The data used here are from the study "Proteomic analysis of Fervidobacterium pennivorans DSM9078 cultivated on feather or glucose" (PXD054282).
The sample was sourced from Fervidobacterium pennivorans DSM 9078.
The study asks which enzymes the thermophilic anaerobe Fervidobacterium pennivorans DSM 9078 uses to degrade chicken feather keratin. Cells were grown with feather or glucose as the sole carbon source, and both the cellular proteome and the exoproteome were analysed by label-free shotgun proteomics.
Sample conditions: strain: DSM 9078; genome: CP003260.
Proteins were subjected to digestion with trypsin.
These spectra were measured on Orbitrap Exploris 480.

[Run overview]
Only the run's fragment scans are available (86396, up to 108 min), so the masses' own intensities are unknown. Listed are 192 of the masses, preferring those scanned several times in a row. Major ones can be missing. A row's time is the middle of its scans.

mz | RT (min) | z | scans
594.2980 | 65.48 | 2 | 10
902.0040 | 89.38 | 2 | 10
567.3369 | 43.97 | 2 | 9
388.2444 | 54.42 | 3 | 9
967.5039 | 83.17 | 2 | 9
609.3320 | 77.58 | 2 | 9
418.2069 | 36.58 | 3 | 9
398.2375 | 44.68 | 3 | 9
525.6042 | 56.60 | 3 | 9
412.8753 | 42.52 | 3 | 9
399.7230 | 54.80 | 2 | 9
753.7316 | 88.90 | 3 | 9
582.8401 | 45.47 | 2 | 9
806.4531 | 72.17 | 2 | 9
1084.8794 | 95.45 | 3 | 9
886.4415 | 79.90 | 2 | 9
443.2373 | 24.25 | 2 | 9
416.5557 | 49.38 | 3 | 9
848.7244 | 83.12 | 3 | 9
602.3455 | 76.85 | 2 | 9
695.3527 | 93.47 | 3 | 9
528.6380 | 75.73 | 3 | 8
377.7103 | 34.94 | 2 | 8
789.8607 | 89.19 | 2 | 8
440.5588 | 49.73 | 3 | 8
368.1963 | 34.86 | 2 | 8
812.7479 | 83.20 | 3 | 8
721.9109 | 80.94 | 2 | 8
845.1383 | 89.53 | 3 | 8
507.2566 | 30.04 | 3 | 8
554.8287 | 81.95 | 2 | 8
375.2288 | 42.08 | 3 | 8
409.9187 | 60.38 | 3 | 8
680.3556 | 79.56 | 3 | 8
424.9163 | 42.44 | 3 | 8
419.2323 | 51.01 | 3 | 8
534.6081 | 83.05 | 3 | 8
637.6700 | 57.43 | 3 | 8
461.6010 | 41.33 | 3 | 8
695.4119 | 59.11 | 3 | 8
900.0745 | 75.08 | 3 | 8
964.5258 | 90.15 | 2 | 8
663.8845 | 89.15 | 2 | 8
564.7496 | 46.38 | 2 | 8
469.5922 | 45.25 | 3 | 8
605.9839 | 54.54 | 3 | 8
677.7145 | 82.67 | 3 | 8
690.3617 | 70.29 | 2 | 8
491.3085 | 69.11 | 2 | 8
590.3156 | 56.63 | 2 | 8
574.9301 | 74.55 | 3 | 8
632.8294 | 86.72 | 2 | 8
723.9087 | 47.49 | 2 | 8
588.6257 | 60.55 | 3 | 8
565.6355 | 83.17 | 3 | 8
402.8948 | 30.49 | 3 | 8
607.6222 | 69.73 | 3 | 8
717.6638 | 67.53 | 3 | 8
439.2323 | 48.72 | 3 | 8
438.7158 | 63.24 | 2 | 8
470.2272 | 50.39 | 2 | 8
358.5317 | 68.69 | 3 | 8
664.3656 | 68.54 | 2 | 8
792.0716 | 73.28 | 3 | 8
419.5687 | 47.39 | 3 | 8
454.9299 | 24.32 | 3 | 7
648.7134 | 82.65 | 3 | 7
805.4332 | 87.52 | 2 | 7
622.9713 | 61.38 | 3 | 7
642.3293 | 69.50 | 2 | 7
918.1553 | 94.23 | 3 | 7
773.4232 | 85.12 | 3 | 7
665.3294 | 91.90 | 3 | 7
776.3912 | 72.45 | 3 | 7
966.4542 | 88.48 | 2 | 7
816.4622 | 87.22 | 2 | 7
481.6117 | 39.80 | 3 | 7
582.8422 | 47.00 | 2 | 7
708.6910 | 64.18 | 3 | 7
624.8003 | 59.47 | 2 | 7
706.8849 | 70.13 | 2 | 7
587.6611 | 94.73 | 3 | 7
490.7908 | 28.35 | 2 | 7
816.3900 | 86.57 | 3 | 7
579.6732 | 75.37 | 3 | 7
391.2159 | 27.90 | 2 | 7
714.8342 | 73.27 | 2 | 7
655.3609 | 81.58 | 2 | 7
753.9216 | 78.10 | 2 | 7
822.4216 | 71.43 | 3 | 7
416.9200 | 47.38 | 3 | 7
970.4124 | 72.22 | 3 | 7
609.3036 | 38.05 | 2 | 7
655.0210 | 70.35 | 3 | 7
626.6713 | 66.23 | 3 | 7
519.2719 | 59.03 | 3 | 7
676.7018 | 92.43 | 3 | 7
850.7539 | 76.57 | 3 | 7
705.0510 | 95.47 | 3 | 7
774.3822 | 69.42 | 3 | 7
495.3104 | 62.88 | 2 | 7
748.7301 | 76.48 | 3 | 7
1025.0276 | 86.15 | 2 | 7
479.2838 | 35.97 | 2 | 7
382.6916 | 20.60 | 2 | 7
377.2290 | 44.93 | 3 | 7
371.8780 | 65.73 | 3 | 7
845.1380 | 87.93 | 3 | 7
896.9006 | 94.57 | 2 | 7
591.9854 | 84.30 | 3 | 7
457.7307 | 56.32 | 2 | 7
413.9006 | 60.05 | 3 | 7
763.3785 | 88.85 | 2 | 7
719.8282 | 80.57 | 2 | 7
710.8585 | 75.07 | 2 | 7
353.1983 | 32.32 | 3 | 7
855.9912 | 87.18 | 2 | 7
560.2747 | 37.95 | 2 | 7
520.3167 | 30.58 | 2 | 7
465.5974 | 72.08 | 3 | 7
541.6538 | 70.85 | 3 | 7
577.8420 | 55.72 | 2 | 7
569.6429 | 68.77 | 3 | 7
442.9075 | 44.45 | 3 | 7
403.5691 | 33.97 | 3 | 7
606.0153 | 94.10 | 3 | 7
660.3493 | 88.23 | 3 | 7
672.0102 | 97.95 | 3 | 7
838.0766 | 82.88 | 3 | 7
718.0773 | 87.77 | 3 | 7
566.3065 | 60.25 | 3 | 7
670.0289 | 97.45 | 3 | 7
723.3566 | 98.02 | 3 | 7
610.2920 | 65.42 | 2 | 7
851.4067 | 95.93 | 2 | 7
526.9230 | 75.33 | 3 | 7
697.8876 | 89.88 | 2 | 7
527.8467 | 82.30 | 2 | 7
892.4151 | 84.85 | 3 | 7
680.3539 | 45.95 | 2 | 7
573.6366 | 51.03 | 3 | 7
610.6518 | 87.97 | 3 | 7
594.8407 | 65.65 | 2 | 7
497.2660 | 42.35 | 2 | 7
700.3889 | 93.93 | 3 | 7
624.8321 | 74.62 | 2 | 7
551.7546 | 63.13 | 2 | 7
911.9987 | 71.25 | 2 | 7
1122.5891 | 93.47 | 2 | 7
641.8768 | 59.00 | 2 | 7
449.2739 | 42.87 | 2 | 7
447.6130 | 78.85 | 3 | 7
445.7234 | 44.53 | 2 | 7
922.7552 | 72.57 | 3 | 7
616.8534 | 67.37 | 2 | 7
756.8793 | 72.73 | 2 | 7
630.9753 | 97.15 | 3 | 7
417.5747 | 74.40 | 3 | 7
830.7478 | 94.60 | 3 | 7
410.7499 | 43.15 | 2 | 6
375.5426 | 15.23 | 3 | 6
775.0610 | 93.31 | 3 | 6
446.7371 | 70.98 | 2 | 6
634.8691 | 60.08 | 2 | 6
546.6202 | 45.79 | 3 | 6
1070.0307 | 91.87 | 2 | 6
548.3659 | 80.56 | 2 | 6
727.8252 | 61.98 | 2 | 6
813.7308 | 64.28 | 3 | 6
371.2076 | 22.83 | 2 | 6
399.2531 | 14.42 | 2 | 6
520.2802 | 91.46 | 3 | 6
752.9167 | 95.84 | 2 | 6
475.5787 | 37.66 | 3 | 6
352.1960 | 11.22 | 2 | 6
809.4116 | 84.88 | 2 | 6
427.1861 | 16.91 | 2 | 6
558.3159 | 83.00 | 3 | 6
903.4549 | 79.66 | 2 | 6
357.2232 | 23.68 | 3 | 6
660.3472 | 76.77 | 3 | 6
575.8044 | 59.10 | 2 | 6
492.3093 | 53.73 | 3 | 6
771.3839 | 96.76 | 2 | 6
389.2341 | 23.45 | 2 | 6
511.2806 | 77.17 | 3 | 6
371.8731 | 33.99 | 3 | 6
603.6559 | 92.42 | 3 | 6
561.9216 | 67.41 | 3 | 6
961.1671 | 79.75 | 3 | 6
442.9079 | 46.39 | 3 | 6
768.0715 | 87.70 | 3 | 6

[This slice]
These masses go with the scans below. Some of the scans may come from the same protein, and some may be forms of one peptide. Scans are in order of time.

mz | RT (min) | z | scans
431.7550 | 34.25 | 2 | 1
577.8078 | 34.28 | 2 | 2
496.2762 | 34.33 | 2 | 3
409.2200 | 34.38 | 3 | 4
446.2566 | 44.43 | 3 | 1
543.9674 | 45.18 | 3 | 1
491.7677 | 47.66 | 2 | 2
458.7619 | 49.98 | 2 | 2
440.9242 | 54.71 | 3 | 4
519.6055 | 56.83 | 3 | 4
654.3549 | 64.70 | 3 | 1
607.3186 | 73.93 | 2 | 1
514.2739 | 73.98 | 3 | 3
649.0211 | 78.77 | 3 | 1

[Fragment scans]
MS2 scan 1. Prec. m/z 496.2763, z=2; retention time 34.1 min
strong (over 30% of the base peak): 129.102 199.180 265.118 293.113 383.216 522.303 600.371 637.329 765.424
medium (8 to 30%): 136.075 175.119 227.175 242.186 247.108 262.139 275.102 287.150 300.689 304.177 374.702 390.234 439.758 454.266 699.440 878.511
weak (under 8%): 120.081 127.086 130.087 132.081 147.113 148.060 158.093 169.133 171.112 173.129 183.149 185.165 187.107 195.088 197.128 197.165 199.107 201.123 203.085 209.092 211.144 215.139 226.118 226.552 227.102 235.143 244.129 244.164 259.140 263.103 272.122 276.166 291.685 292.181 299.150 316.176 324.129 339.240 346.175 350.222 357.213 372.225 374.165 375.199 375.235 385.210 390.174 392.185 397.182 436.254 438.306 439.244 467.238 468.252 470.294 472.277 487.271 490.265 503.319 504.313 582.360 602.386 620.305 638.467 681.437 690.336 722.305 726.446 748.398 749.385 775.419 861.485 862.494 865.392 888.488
Potential peptides:
* EYVPLKDK	0.99
From: Large ribosomal subunit protein uL5 (rplE, H9UD85)
Peak labels: 129.10 y1-H2O | 600.37 y5 | 265.12 a2 | 293.11 b2 | 300.69 y5^2+ | 390.23 y3 | 699.44 y6 | 136.08 imm. Y | 275.10 b2-H2O | 454.27 internal PLKD | 262.14 y2 | 503.32 y4 | 487.27 precursor-H2O^2+ | 147.11 y1 | 339.24 internal PLK | 244.13 y2-H2O | 582.36 y5-H2O | 130.09 y1-NH3 | 291.69 y5-H2O^2+ | 372.23 y3-H2O | 357.21 internal LKD | 862.49 y7 | 350.22 y6^2+ | 438.31 internal VPLK | 392.19 b3

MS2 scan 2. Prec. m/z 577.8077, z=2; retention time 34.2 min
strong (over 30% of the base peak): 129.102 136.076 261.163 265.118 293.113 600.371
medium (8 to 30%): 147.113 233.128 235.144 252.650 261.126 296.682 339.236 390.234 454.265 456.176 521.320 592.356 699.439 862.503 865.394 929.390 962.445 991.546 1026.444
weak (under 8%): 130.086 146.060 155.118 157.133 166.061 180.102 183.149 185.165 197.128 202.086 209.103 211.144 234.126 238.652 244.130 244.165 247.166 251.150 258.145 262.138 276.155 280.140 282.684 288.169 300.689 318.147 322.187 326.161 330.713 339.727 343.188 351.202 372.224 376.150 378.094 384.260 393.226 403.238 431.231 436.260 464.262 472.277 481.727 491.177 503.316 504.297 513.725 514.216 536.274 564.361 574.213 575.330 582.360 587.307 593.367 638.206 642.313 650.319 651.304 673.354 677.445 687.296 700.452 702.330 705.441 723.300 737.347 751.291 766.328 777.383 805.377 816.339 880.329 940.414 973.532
Relative to scan 1, the neutral mass is about 163.06 Da heavier. Recurring here: that scan's y1, y2, y3, y4, y5, y5^2+, y6 and y7. Shifted by that mass: scan 1's b2 to 456.18 (b3 here).
Potential peptides:
* YEYVPLKDK	0.99
From: Large ribosomal subunit protein uL5 (rplE, H9UD85)
Peak labels: 136.08 imm. Y | 600.37 y5 | 293.11 b2 | 265.12 a2 | 129.10 y1-H2O | 862.50 y7 | 339.24 internal PLK | 456.18 b3 | 699.44 y6 | 390.23 y3 | 454.27 internal PLKD | 147.11 y1 | 991.55 y8 | 211.14 internal PL | 262.14 y2 | 130.09 y1-NH3 | 582.36 y5-H2O | 183.15 internal PL-CO | 503.32 y4 | 300.69 y5^2+ | 372.22 y3-H2O | 197.13 internal VP | 973.53 y8-H2O | 244.13 y2-H2O

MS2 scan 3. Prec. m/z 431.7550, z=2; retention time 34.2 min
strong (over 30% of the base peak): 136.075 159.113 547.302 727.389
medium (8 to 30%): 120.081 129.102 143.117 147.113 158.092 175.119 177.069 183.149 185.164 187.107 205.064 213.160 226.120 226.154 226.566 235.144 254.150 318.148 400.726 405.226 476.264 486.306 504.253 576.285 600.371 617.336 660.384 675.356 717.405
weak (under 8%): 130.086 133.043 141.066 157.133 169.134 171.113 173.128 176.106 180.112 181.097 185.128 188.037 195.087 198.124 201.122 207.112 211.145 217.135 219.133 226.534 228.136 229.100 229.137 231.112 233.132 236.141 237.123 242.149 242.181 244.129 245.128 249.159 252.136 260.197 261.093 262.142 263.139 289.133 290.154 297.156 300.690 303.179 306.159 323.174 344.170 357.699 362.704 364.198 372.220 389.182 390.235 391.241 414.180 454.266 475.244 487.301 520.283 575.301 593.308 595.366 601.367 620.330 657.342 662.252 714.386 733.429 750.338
Potential peptides: not identified

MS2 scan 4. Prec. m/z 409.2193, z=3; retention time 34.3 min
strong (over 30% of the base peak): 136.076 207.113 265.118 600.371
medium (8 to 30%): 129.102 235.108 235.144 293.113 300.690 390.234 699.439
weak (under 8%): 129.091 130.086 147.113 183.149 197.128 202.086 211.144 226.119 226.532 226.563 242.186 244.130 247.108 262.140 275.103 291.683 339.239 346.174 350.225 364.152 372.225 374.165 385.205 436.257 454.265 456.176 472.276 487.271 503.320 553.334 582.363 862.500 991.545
Relative to scan 2, this peptide measures about 71.04 Da heavier. The peaks in common include that scan's y2, y3, y4, y5, y5^2+, y6, y7 and y8. Shifted by that mass: that scan's b2 to 364.15 (b3 here).
Potential peptides:
* AYEYVPLKDK	0.99
From: Large ribosomal subunit protein uL5 (rplE, H9UD85)
Peak labels: 136.08 imm. Y | 600.37 y5 | 207.11 a2 | 265.12 internal YE-CO | 293.11 internal YE | 129.10 y1-H2O | 300.69 y5^2+ | 390.23 y3 | 699.44 y6 | 235.11 b2 | 454.27 internal PLKD | 339.24 internal PLK | 503.32 y4 | 262.14 y2 | 183.15 internal PL-CO | 211.14 internal PL | 275.10 internal YE-H2O | 862.50 y7 | 582.36 y5-H2O | 364.15 b3 | 456.18 internal YEY | 372.23 y3-H2O | 487.27 y8-H2O^2+ | 242.19 internal LK | 147.11 y1 | 244.13 y2-H2O | 130.09 y1-NH3 | 291.68 y5-H2O^2+ | 991.55 y8 | 197.13 internal VP | 350.23 y6^2+

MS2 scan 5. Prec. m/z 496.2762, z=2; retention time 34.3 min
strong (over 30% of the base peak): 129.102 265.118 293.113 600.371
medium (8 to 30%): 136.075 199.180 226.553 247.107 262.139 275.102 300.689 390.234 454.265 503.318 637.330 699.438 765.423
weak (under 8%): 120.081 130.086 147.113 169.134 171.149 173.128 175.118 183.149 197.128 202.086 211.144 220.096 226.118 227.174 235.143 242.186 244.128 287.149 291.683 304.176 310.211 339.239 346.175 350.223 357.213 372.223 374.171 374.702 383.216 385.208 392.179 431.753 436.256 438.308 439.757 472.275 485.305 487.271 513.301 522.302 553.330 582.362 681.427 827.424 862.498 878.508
Same precursor as scan 1 and at about the same time. The peaks in common include scan 1's y2, y3, y4, y5, y5^2+, y6, y6^2+ and y7.
Potential peptides:
* EYVPLKDK	0.99
From: Large ribosomal subunit protein uL5 (rplE, H9UD85)
Peak labels: 600.37 y5 | 265.12 a2 | 293.11 b2 | 129.10 y1-H2O | 300.69 y5^2+ | 699.44 y6 | 390.23 y3 | 454.27 internal PLKD | 275.10 b2-H2O | 262.14 y2 | 136.08 imm. Y | 503.32 y4 | 339.24 internal PLK | 487.27 precursor-H2O^2+ | 211.14 internal PL | 183.15 internal PL-CO | 582.36 y5-H2O | 147.11 y1 | 242.19 internal LK | 291.68 y5-H2O^2+ | 244.13 y2-H2O | 130.09 y1-NH3 | 372.22 y3-H2O | 350.22 y6^2+ | 374.17 b3-H2O | 681.43 y6-H2O | 197.13 internal VP | 862.50 y7 | 357.21 internal LKD | 310.21 internal VPL | 827.42 b7-H2O | 431.75 y7^2+ | 169.13 internal VP-CO | 485.31 y4-H2O | 392.18 b3 | 438.31 internal VPLK

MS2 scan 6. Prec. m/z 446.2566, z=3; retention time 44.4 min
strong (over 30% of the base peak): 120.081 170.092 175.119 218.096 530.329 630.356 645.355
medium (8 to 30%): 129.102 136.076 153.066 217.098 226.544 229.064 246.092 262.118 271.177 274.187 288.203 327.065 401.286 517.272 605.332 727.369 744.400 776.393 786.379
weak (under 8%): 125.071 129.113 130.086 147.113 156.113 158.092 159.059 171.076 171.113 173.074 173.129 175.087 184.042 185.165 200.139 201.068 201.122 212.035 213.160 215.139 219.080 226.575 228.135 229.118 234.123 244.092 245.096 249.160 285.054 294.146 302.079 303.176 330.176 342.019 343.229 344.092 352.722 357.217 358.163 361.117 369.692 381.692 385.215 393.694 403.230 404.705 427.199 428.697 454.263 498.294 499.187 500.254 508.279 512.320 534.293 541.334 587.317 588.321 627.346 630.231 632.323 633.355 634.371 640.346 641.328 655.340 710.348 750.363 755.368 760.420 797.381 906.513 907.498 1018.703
Potential peptides:
* YLKEVVPTLM[+15.9949]K	0.90
From: Large ribosomal subunit protein uL5 (rplE, H9UD85)
Peak labels: 517.27 b4-NH3 | 129.10 y1-H2O | 136.08 imm. Y | 605.33 y5 | 303.18 y5^2+ | 633.36 b5 | 541.33 y5-CH4SO | 508.28 y4 | 294.15 y2 | 147.11 y1 | 534.29 b4 | 249.16 a2 | 130.09 y1-NH3 | 587.32 y5-H2O
Further peaks fit a co-eluting peptide: NMDEILR/2 at m/z 445.72, with 175.12 y1 | 246.09 b2 | 288.20 y2 | 361.12 b3 | 401.29 y3 | 530.33 y4 | 645.36 y5 | 776.39 y6

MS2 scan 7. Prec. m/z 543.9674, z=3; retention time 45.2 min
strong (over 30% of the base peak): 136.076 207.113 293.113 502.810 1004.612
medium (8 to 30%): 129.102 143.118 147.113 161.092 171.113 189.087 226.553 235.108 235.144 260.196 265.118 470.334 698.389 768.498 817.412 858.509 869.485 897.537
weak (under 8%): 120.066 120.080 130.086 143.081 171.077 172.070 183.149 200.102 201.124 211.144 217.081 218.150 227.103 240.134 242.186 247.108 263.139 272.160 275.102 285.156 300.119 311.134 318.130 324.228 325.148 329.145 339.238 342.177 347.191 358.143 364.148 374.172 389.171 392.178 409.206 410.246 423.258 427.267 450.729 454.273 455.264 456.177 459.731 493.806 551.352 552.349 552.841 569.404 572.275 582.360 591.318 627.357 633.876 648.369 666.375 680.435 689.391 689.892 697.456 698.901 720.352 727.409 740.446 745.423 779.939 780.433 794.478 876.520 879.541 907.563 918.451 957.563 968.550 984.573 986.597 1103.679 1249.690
Compared with scan 4, this peptide measures about 404.24 Da heavier. Shared peaks include scan 4's b2, b3 and y1. Shifted by that mass, divided by the ion's charge: that scan's y2 to 666.38 (y5 here), y3 to 794.48 (y6 here), y4 to 907.56 (y7 here), y5 to 1004.61 (y8 here), y5^2+ to 502.81 (y8^2+ here).
Potential peptides:
* AYEYVPLKDKYLK	0.99
From: Large ribosomal subunit protein uL5 (rplE, H9UD85)
Peak labels: 136.08 imm. Y | 207.11 a2 | 1004.61 y8 | 293.11 internal YE | 502.81 y8^2+ | 265.12 internal YE-CO | 129.10 y1-H2O | 235.11 b2 | 147.11 y1 | 235.14 internal YV-CO | 698.39 y11^2+ | 260.20 y2 | 552.35 y9^2+ | 689.89 y11-NH3^2+ | 211.14 internal PL | 666.38 y5 | 794.48 y6 | 130.09 y1-NH3 | 907.56 y7 | 183.15 internal PL-CO | 551.35 y4 | 689.39 y11-H2O^2+ | 745.42 internal PLKDKY | 275.10 internal YE-H2O | 456.18 internal YEY | 633.88 y10^2+ | 582.36 internal PLKDK | 1103.68 y9 | 986.60 y8-H2O | 648.37 y5-H2O | 339.24 internal PLK | 374.17 internal EYV-H2O | 392.18 internal EYV | 779.94 y12^2+ | 263.14 internal YV | 493.81 y8-H2O^2+ | 242.19 y2-H2O | 423.26 y3 | 364.15 b3

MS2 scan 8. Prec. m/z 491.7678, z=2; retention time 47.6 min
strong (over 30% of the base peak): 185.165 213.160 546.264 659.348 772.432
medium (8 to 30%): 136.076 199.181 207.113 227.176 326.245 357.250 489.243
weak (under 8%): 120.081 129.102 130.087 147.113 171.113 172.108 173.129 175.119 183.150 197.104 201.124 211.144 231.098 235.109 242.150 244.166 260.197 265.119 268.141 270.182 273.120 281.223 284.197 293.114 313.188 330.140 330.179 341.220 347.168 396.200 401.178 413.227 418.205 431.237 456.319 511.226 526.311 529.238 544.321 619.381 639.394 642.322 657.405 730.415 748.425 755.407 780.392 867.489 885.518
Relative to scan 4, this peptide measures about 243.12 Da lighter. The peaks in common include that scan's b2 and y1. Moved by the same mass: scan 4's y4 to 260.20 (y2 here), y5 to 357.25 (y3 here), y6 to 456.32 (y4 here), y7 to 619.38 (y5 here), y8 to 748.43 (y6 here).
Potential peptides:
* AYEYVPLK	0.90
From: Large ribosomal subunit protein uL5 (rplE, H9UD85)
Peak labels: 136.08 imm. Y | 207.11 a2 | 357.25 y3 | 129.10 y1-H2O | 748.43 y6 | 147.11 y1 | 235.11 b2 | 619.38 y5 | 730.42 y6-H2O | 456.32 y4 | 130.09 y1-NH3 | 260.20 y2

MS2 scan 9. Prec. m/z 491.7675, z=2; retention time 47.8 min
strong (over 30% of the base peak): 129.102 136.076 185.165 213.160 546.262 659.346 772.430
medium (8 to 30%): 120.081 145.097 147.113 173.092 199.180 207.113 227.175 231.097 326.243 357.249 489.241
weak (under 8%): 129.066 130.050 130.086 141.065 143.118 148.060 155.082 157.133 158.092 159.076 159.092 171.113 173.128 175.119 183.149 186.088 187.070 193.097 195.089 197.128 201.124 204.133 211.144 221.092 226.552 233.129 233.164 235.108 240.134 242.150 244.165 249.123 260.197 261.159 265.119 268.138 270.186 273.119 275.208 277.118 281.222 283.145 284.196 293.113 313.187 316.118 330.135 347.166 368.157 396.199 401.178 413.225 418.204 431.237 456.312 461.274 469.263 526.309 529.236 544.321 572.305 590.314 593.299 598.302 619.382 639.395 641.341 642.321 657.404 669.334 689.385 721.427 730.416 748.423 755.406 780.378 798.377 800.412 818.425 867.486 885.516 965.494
Same precursor as scan 8 and at about the same time. The peaks in common include scan 8's b2, y1, y2, y3, y5 and y6.
Potential peptides:
* AYEYVPLK	0.90
From: Large ribosomal subunit protein uL5 (rplE, H9UD85)
Peak labels: 136.08 imm. Y | 129.10 y1-H2O | 207.11 a2 | 357.25 y3 | 147.11 y1 | 748.42 y6 | 130.09 y1-NH3 | 235.11 b2 | 619.38 y5 | 730.42 y6-H2O | 260.20 y2
Further peaks fit a co-eluting peptide: TAIGYFEVEGEKK/3 at m/z 490.92, with 173.09 b2 | 275.21 y2 | 461.27 y4 | 590.31 y5 | 689.39 y6 | 818.43 y7 | 965.49 y8

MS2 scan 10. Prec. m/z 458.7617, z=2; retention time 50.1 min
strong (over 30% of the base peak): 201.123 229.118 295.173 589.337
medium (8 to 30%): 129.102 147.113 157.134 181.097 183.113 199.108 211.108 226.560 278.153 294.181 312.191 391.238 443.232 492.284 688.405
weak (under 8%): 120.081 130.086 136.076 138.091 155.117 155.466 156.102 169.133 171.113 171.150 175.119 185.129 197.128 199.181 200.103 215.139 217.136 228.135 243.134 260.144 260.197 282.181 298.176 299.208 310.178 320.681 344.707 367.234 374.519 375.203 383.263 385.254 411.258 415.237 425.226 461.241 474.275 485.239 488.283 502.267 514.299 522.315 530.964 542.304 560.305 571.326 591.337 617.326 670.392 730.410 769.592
Potential peptides:
* EVVPTLMK	0.99
From: Large ribosomal subunit protein uL5 (rplE, H9UD85)
Peak labels: 589.34 y5 | 201.12 a2 | 295.17 y5^2+ | 229.12 b2 | 312.19 internal PTL | 688.41 y6 | 492.28 y4 | 278.15 y2 | 391.24 y3 | 294.18 internal PTL-H2O | 129.10 y1-H2O | 211.11 b2-H2O | 147.11 y1 | 443.23 internal PTLM | 181.10 internal PT-H2O | 199.11 internal PT | 571.33 y5-H2O | 215.14 internal TL | 130.09 y1-NH3 | 171.11 internal PT-CO | 411.26 internal VPTL | 197.13 internal VP | 169.13 internal VP-CO | 260.14 y2-H2O | 474.28 y4-H2O | 298.18 internal VPT | 670.39 y6-H2O | 344.71 y6^2+ | 310.18 b3-H2O

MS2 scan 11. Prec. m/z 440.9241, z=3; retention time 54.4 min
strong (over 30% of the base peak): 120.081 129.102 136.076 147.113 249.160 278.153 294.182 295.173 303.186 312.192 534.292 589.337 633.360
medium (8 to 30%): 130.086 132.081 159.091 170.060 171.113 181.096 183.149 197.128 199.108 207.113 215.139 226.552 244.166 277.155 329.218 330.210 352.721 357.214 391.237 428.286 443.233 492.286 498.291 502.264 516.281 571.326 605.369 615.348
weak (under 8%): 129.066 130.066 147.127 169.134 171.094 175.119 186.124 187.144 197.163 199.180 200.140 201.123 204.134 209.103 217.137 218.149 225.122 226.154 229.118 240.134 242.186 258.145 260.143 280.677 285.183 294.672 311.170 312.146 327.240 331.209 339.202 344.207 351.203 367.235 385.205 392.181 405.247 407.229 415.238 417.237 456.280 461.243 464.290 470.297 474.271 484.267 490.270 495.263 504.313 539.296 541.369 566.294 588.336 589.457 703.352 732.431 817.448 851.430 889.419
Against scan 6, this peptide measures about 16.00 Da lighter. The peaks in common include scan 6's b4, b5 and y1. Shifted by that mass, divided by the ion's charge: scan 6's y2 to 278.15, y4 to 492.29, y5 to 589.34, y5^2+ to 295.17.
Potential peptides:
* YLKEVVPTLMK	0.99
From: Large ribosomal subunit protein uL5 (rplE, H9UD85)
Peak labels: 129.10 y1-H2O | 589.34 y5 | 136.08 imm. Y | 633.36 b5 | 295.17 y5^2+ | 147.11 y1 | 278.15 y2 | 312.19 internal PTL | 294.18 internal PTL-H2O | 534.29 b4 | 249.16 a2 | 181.10 internal PT-H2O | 492.29 y4 | 130.09 y1-NH3 | 199.11 internal PT | 391.24 y3 | 215.14 internal TL | 357.21 internal KEV | 197.13 internal VP | 605.37 a5 | 571.33 y5-H2O | 443.23 internal PTLM | 277.16 b2 | 516.28 b4-H2O | 171.11 internal PT-CO | 615.35 b5-H2O | 240.13 internal KE-H2O | 242.19 internal LK | 201.12 internal EV-CO | 187.14 internal TL-CO | 229.12 internal EV | 169.13 internal VP-CO | 339.20 internal KEV-H2O | 405.25 b3 | 470.30 internal LKEV | 456.28 internal KEVV | 258.15 internal KE | 260.14 y2-H2O | 732.43 b6 | 474.27 y4-H2O

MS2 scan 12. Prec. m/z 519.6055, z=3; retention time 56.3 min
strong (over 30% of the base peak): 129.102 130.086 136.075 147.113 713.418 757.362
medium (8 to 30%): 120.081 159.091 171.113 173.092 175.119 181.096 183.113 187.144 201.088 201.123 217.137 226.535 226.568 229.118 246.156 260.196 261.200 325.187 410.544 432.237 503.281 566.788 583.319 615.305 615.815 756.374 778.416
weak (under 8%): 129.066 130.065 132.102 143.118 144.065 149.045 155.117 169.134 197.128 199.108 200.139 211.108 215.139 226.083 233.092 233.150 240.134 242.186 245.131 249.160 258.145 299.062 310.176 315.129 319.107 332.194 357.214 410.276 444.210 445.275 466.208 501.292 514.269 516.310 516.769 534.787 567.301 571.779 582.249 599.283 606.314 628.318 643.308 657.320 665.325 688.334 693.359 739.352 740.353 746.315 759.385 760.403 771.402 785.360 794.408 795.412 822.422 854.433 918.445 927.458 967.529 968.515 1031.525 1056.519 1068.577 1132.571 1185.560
Relative to scan 10, the neutral mass is about 640.29 Da heavier. Shared peaks include that scan's b2 and y1. Moved by the same mass: that scan's y2 to 918.45 (y7 here), y3 to 1031.53 (y8 here), y4 to 1132.57 (y9 here).
Potential peptides:
* EVVPTLM[+15.9949]KEFGYK	0.99
From: Large ribosomal subunit protein uL5 (rplE, H9UD85)
Peak labels: 147.11 y1 | 129.10 y1-H2O | 136.08 imm. Y | 130.09 y1-NH3 | 201.12 a2 | 229.12 b2 | 120.08 imm. F | 566.79 y9^2+ | 410.54 y10^3+ | 514.27 y4 | 771.40 y6 | 1068.58 y9-CH4SO | 918.45 y7 | 1132.57 y9 | 211.11 b2-H2O | 1031.53 y8 | 606.31 y10-H2O^2+ | 643.31 y5 | 310.18 y2 | 534.79 y9-CH4SO^2+ | 967.53 y8-CH4SO

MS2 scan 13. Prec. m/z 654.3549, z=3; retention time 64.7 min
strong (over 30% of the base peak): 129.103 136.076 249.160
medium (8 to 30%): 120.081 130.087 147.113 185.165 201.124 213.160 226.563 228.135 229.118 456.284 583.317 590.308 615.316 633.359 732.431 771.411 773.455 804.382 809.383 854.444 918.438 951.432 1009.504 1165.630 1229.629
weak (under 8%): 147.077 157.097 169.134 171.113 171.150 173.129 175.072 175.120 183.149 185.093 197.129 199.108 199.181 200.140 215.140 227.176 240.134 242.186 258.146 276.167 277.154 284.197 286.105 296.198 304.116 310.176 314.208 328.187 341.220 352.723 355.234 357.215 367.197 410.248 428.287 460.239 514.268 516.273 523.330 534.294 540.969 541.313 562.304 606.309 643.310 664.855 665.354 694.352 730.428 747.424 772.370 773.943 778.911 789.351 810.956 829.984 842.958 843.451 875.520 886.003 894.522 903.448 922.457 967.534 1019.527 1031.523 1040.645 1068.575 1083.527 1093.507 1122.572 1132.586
Relative to scan 12, the neutral mass is about 404.25 Da heavier. Recurring here: that scan's y1, y2, y4, y5, y6, y7, y8 and y9. Moved by the same mass: that scan's b2 to 633.36 (b5 here).
Potential peptides:
* YLKEVVPTLM[+15.9949]KEFGYK	0.99
From: Large ribosomal subunit protein uL5 (rplE, H9UD85)
Peak labels: 129.10 y1-H2O | 136.08 imm. Y | 249.16 a2 | 147.11 y1 | 615.32 y10^2+ | 1229.63 y10 | 1165.63 y10-CH4SO | 633.36 b5 | 130.09 y1-NH3 | 120.08 imm. F | 456.28 internal KEVV | 732.43 b6 | 854.44 y7-CH4SO | 771.41 y6 | 583.32 y10-CH4SO^2+ | 918.44 y7 | 534.29 b4 | 357.22 internal KEV | 514.27 y4 | 643.31 y5 | 367.20 y3 | 1031.52 y8 | 277.15 b2 | 328.19 internal EVV | 810.96 y14-CH4SO^2+ | 516.27 y8^2+ | 1132.59 y9 | 665.35 y11^2+ M+1 | 310.18 y2 | 147.08 y2-NH3^2+ | 778.91 y13^2+ | 664.86 y11^2+ | 1068.58 y9-CH4SO | 562.30 y14^3+ | 842.96 y14^2+ | 296.20 internal VVP | 606.31 y10-H2O^2+

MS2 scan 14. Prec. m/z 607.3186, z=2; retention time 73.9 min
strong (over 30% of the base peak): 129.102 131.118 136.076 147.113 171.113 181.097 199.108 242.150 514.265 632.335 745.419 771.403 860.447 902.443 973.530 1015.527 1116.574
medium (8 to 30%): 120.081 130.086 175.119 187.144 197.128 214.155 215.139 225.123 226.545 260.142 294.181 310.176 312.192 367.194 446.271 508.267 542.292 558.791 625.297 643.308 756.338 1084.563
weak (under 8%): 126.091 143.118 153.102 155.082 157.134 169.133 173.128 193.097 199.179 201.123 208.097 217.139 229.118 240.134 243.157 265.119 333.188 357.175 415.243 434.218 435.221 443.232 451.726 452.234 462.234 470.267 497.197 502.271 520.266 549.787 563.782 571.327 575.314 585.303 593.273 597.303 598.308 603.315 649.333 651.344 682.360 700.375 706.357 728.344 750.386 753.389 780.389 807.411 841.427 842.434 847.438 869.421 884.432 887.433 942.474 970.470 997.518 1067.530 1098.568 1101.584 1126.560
Against scan 12, the neutral mass is about 343.17 Da lighter. Recurring here: that scan's y1, y2, y4, y5 and y6.
Potential peptides:
* PTLMKEFGYK	0.99
From: Large ribosomal subunit protein uL5 (rplE, H9UD85)
Peak labels: 902.44 y7 | 171.11 a2 | 1015.53 y8 | 129.10 y1-H2O | 199.11 b2 | 1116.57 y9 | 181.10 b2-H2O | 771.40 y6 | 147.11 y1 | 514.27 y4 | 136.08 imm. Y | 294.18 b3-H2O | 643.31 y5 | 130.09 y1-NH3 | 312.19 b3 | 187.14 internal TL-CO | 625.30 y5-H2O | 558.79 y9^2+ | 120.08 imm. F | 367.19 y3 | 215.14 internal TL | 310.18 y2 | 508.27 y8^2+ | 260.14 internal MK | 197.13 internal TL-H2O | 451.73 y7^2+ | 1098.57 y9-H2O | 682.36 b6-H2O | 1067.53 b9 | 443.23 b4 | 598.31 precursor-H2O^2+ | 700.38 b6 | 753.39 y6-H2O | 502.27 internal LMKE | 884.43 y7-H2O | 549.79 y9-H2O^2+ | 997.52 y8-H2O | 462.23 internal KEFG | 847.44 b7 | 571.33 b5 | 887.43 b8-NH3

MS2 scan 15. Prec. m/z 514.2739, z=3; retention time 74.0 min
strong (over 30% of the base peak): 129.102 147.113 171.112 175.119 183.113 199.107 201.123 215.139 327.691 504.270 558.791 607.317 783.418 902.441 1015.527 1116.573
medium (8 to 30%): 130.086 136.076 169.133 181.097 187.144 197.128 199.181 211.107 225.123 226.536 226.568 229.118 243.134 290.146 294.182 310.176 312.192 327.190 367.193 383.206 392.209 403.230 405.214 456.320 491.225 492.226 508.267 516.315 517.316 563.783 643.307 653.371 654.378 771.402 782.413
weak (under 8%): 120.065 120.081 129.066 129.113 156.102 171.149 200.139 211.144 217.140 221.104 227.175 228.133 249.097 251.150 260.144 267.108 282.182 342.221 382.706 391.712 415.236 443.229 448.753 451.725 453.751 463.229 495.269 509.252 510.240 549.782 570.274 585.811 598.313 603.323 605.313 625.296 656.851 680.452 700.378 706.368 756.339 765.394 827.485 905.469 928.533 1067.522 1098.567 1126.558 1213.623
Against scan 12, the neutral mass is about 15.99 Da lighter. Recurring here: scan 12's b2, y1, y2, y5 and y6. Shifted by that mass, divided by the ion's charge: scan 12's y7 to 902.44, y8 to 1015.53, y9 to 1116.57, y9^2+ to 558.79, y10^3+ to 405.21.
Potential peptides:
* EVVPTLMKEFGYK	0.99
From: Large ribosomal subunit protein uL5 (rplE, H9UD85)
Peak labels: 607.32 y10^2+ | 201.12 a2 | 902.44 y7 | 1015.53 y8 | 129.10 y1-H2O | 1116.57 y9 | 558.79 y9^2+ | 147.11 y1 | 771.40 y6 | 405.21 y10^3+ | 229.12 b2 | 130.09 y1-NH3 | 643.31 y5 | 508.27 y8^2+ | 294.18 internal PTL-H2O | 312.19 internal PTL | 211.11 b2-H2O | 310.18 y2 | 136.08 imm. Y | 367.19 y3 | 451.73 y7^2+ | 625.30 y5-H2O | 656.85 y11^2+ | 549.78 y9-H2O^2+ | 598.31 y10-H2O^2+ | 1213.62 y10 | 120.08 imm. F | 1098.57 y9-H2O | 443.23 internal PTLM

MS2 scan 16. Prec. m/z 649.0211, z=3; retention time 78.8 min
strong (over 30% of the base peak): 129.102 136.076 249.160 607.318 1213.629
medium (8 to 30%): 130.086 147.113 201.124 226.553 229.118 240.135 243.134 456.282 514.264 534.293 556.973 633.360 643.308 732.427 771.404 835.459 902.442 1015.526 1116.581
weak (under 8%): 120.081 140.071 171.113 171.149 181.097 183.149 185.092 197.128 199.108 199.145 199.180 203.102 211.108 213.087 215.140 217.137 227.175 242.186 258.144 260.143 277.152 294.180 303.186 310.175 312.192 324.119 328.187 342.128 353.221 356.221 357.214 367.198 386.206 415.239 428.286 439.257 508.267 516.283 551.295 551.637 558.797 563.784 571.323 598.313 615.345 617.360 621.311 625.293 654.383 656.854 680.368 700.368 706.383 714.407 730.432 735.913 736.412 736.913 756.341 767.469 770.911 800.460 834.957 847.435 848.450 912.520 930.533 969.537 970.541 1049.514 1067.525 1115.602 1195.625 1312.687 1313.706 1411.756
Compared with scan 13, this peptide measures about 16.00 Da lighter. Shared peaks include scan 13's b5, b6, y1, y2, y3, y4, y5 and y6. Moved by the same mass, divided by the ion's charge: scan 13's y7 to 902.44, y8 to 1015.53, y8^2+ to 508.27, y9 to 1116.58, y10 to 1213.63.
Potential peptides:
* YLKEVVPTLMKEFGYK	0.99
From: Large ribosomal subunit protein uL5 (rplE, H9UD85)
Peak labels: 129.10 y1-H2O | 136.08 imm. Y | 1213.63 y10 | 249.16 a2 | 607.32 y10^2+ | 771.40 y6 | 902.44 y7 | 229.12 internal EV | 147.11 y1 | 732.43 b6 | 456.28 internal KEVV | 1116.58 y9 | 1015.53 y8 | 643.31 y5 | 633.36 b5 | 130.09 y1-NH3 | 514.26 y4 | 534.29 b4 | 835.46 y14^2+ M+1 | 556.97 y14^3+ | 240.14 internal KE-H2O | 201.12 internal EV-CO | 171.11 internal PT-CO | 181.10 internal PT-H2O | 258.14 internal KE | 357.21 internal KEV | 215.14 internal TL | 310.18 y2 | 625.29 y5-H2O | 277.15 b2 | 656.85 y11^2+ | 770.91 y13^2+ | 834.96 y14^2+ | 598.31 y10-H2O^2+ | 1195.63 y10-H2O | 367.20 y3 | 199.11 internal PT | 171.15 internal VV-CO | 242.19 internal LK | 312.19 internal PTL | 558.80 y9^2+ | 930.53 b8 | 120.08 imm. F | 197.13 internal VP | 706.38 y12^2+ | 912.52 b8-H2O | 1312.69 y11 | 516.28 b4-H2O | 508.27 y8^2+ | 328.19 internal EVV | 199.15 internal VV | 211.11 internal EV-H2O | 415.24 b7^2+ | 294.18 internal PTL-H2O | 615.35 b5-H2O | 386.21 y6^2+ | 700.37 internal PTLMKE | 260.14 internal MK | 571.32 internal PTLMK | 1411.76 y12

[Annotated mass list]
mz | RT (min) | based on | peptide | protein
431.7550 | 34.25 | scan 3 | not assigned | -
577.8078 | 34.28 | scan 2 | YEYVPLKDK | rplE
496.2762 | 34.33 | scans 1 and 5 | EYVPLKDK | rplE
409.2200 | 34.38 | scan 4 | AYEYVPLKDK | rplE
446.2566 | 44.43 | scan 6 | YLKEVVPTLM[+15.9949]K | rplE
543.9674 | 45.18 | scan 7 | AYEYVPLKDKYLK | rplE
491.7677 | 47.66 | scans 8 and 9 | AYEYVPLK | rplE
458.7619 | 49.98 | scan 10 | EVVPTLMK | rplE
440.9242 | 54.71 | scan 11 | YLKEVVPTLMK | rplE
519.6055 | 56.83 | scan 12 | EVVPTLM[+15.9949]KEFGYK | rplE
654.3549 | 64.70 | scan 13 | YLKEVVPTLM[+15.9949]KEFGYK | rplE
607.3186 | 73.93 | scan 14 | PTLMKEFGYK | rplE
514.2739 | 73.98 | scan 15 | EVVPTLMKEFGYK | rplE
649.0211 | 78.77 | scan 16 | YLKEVVPTLMKEFGYK | rplE

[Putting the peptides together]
- Scans 1, 2, 4, 5, 6, 7, 8, 9, 10, 11, 12, 13, 14, 15 and 16: 10 peptides of Large ribosomal subunit protein uL5 (rplE, H9UD85). These scans cover residues 2-27 of its 184 residues.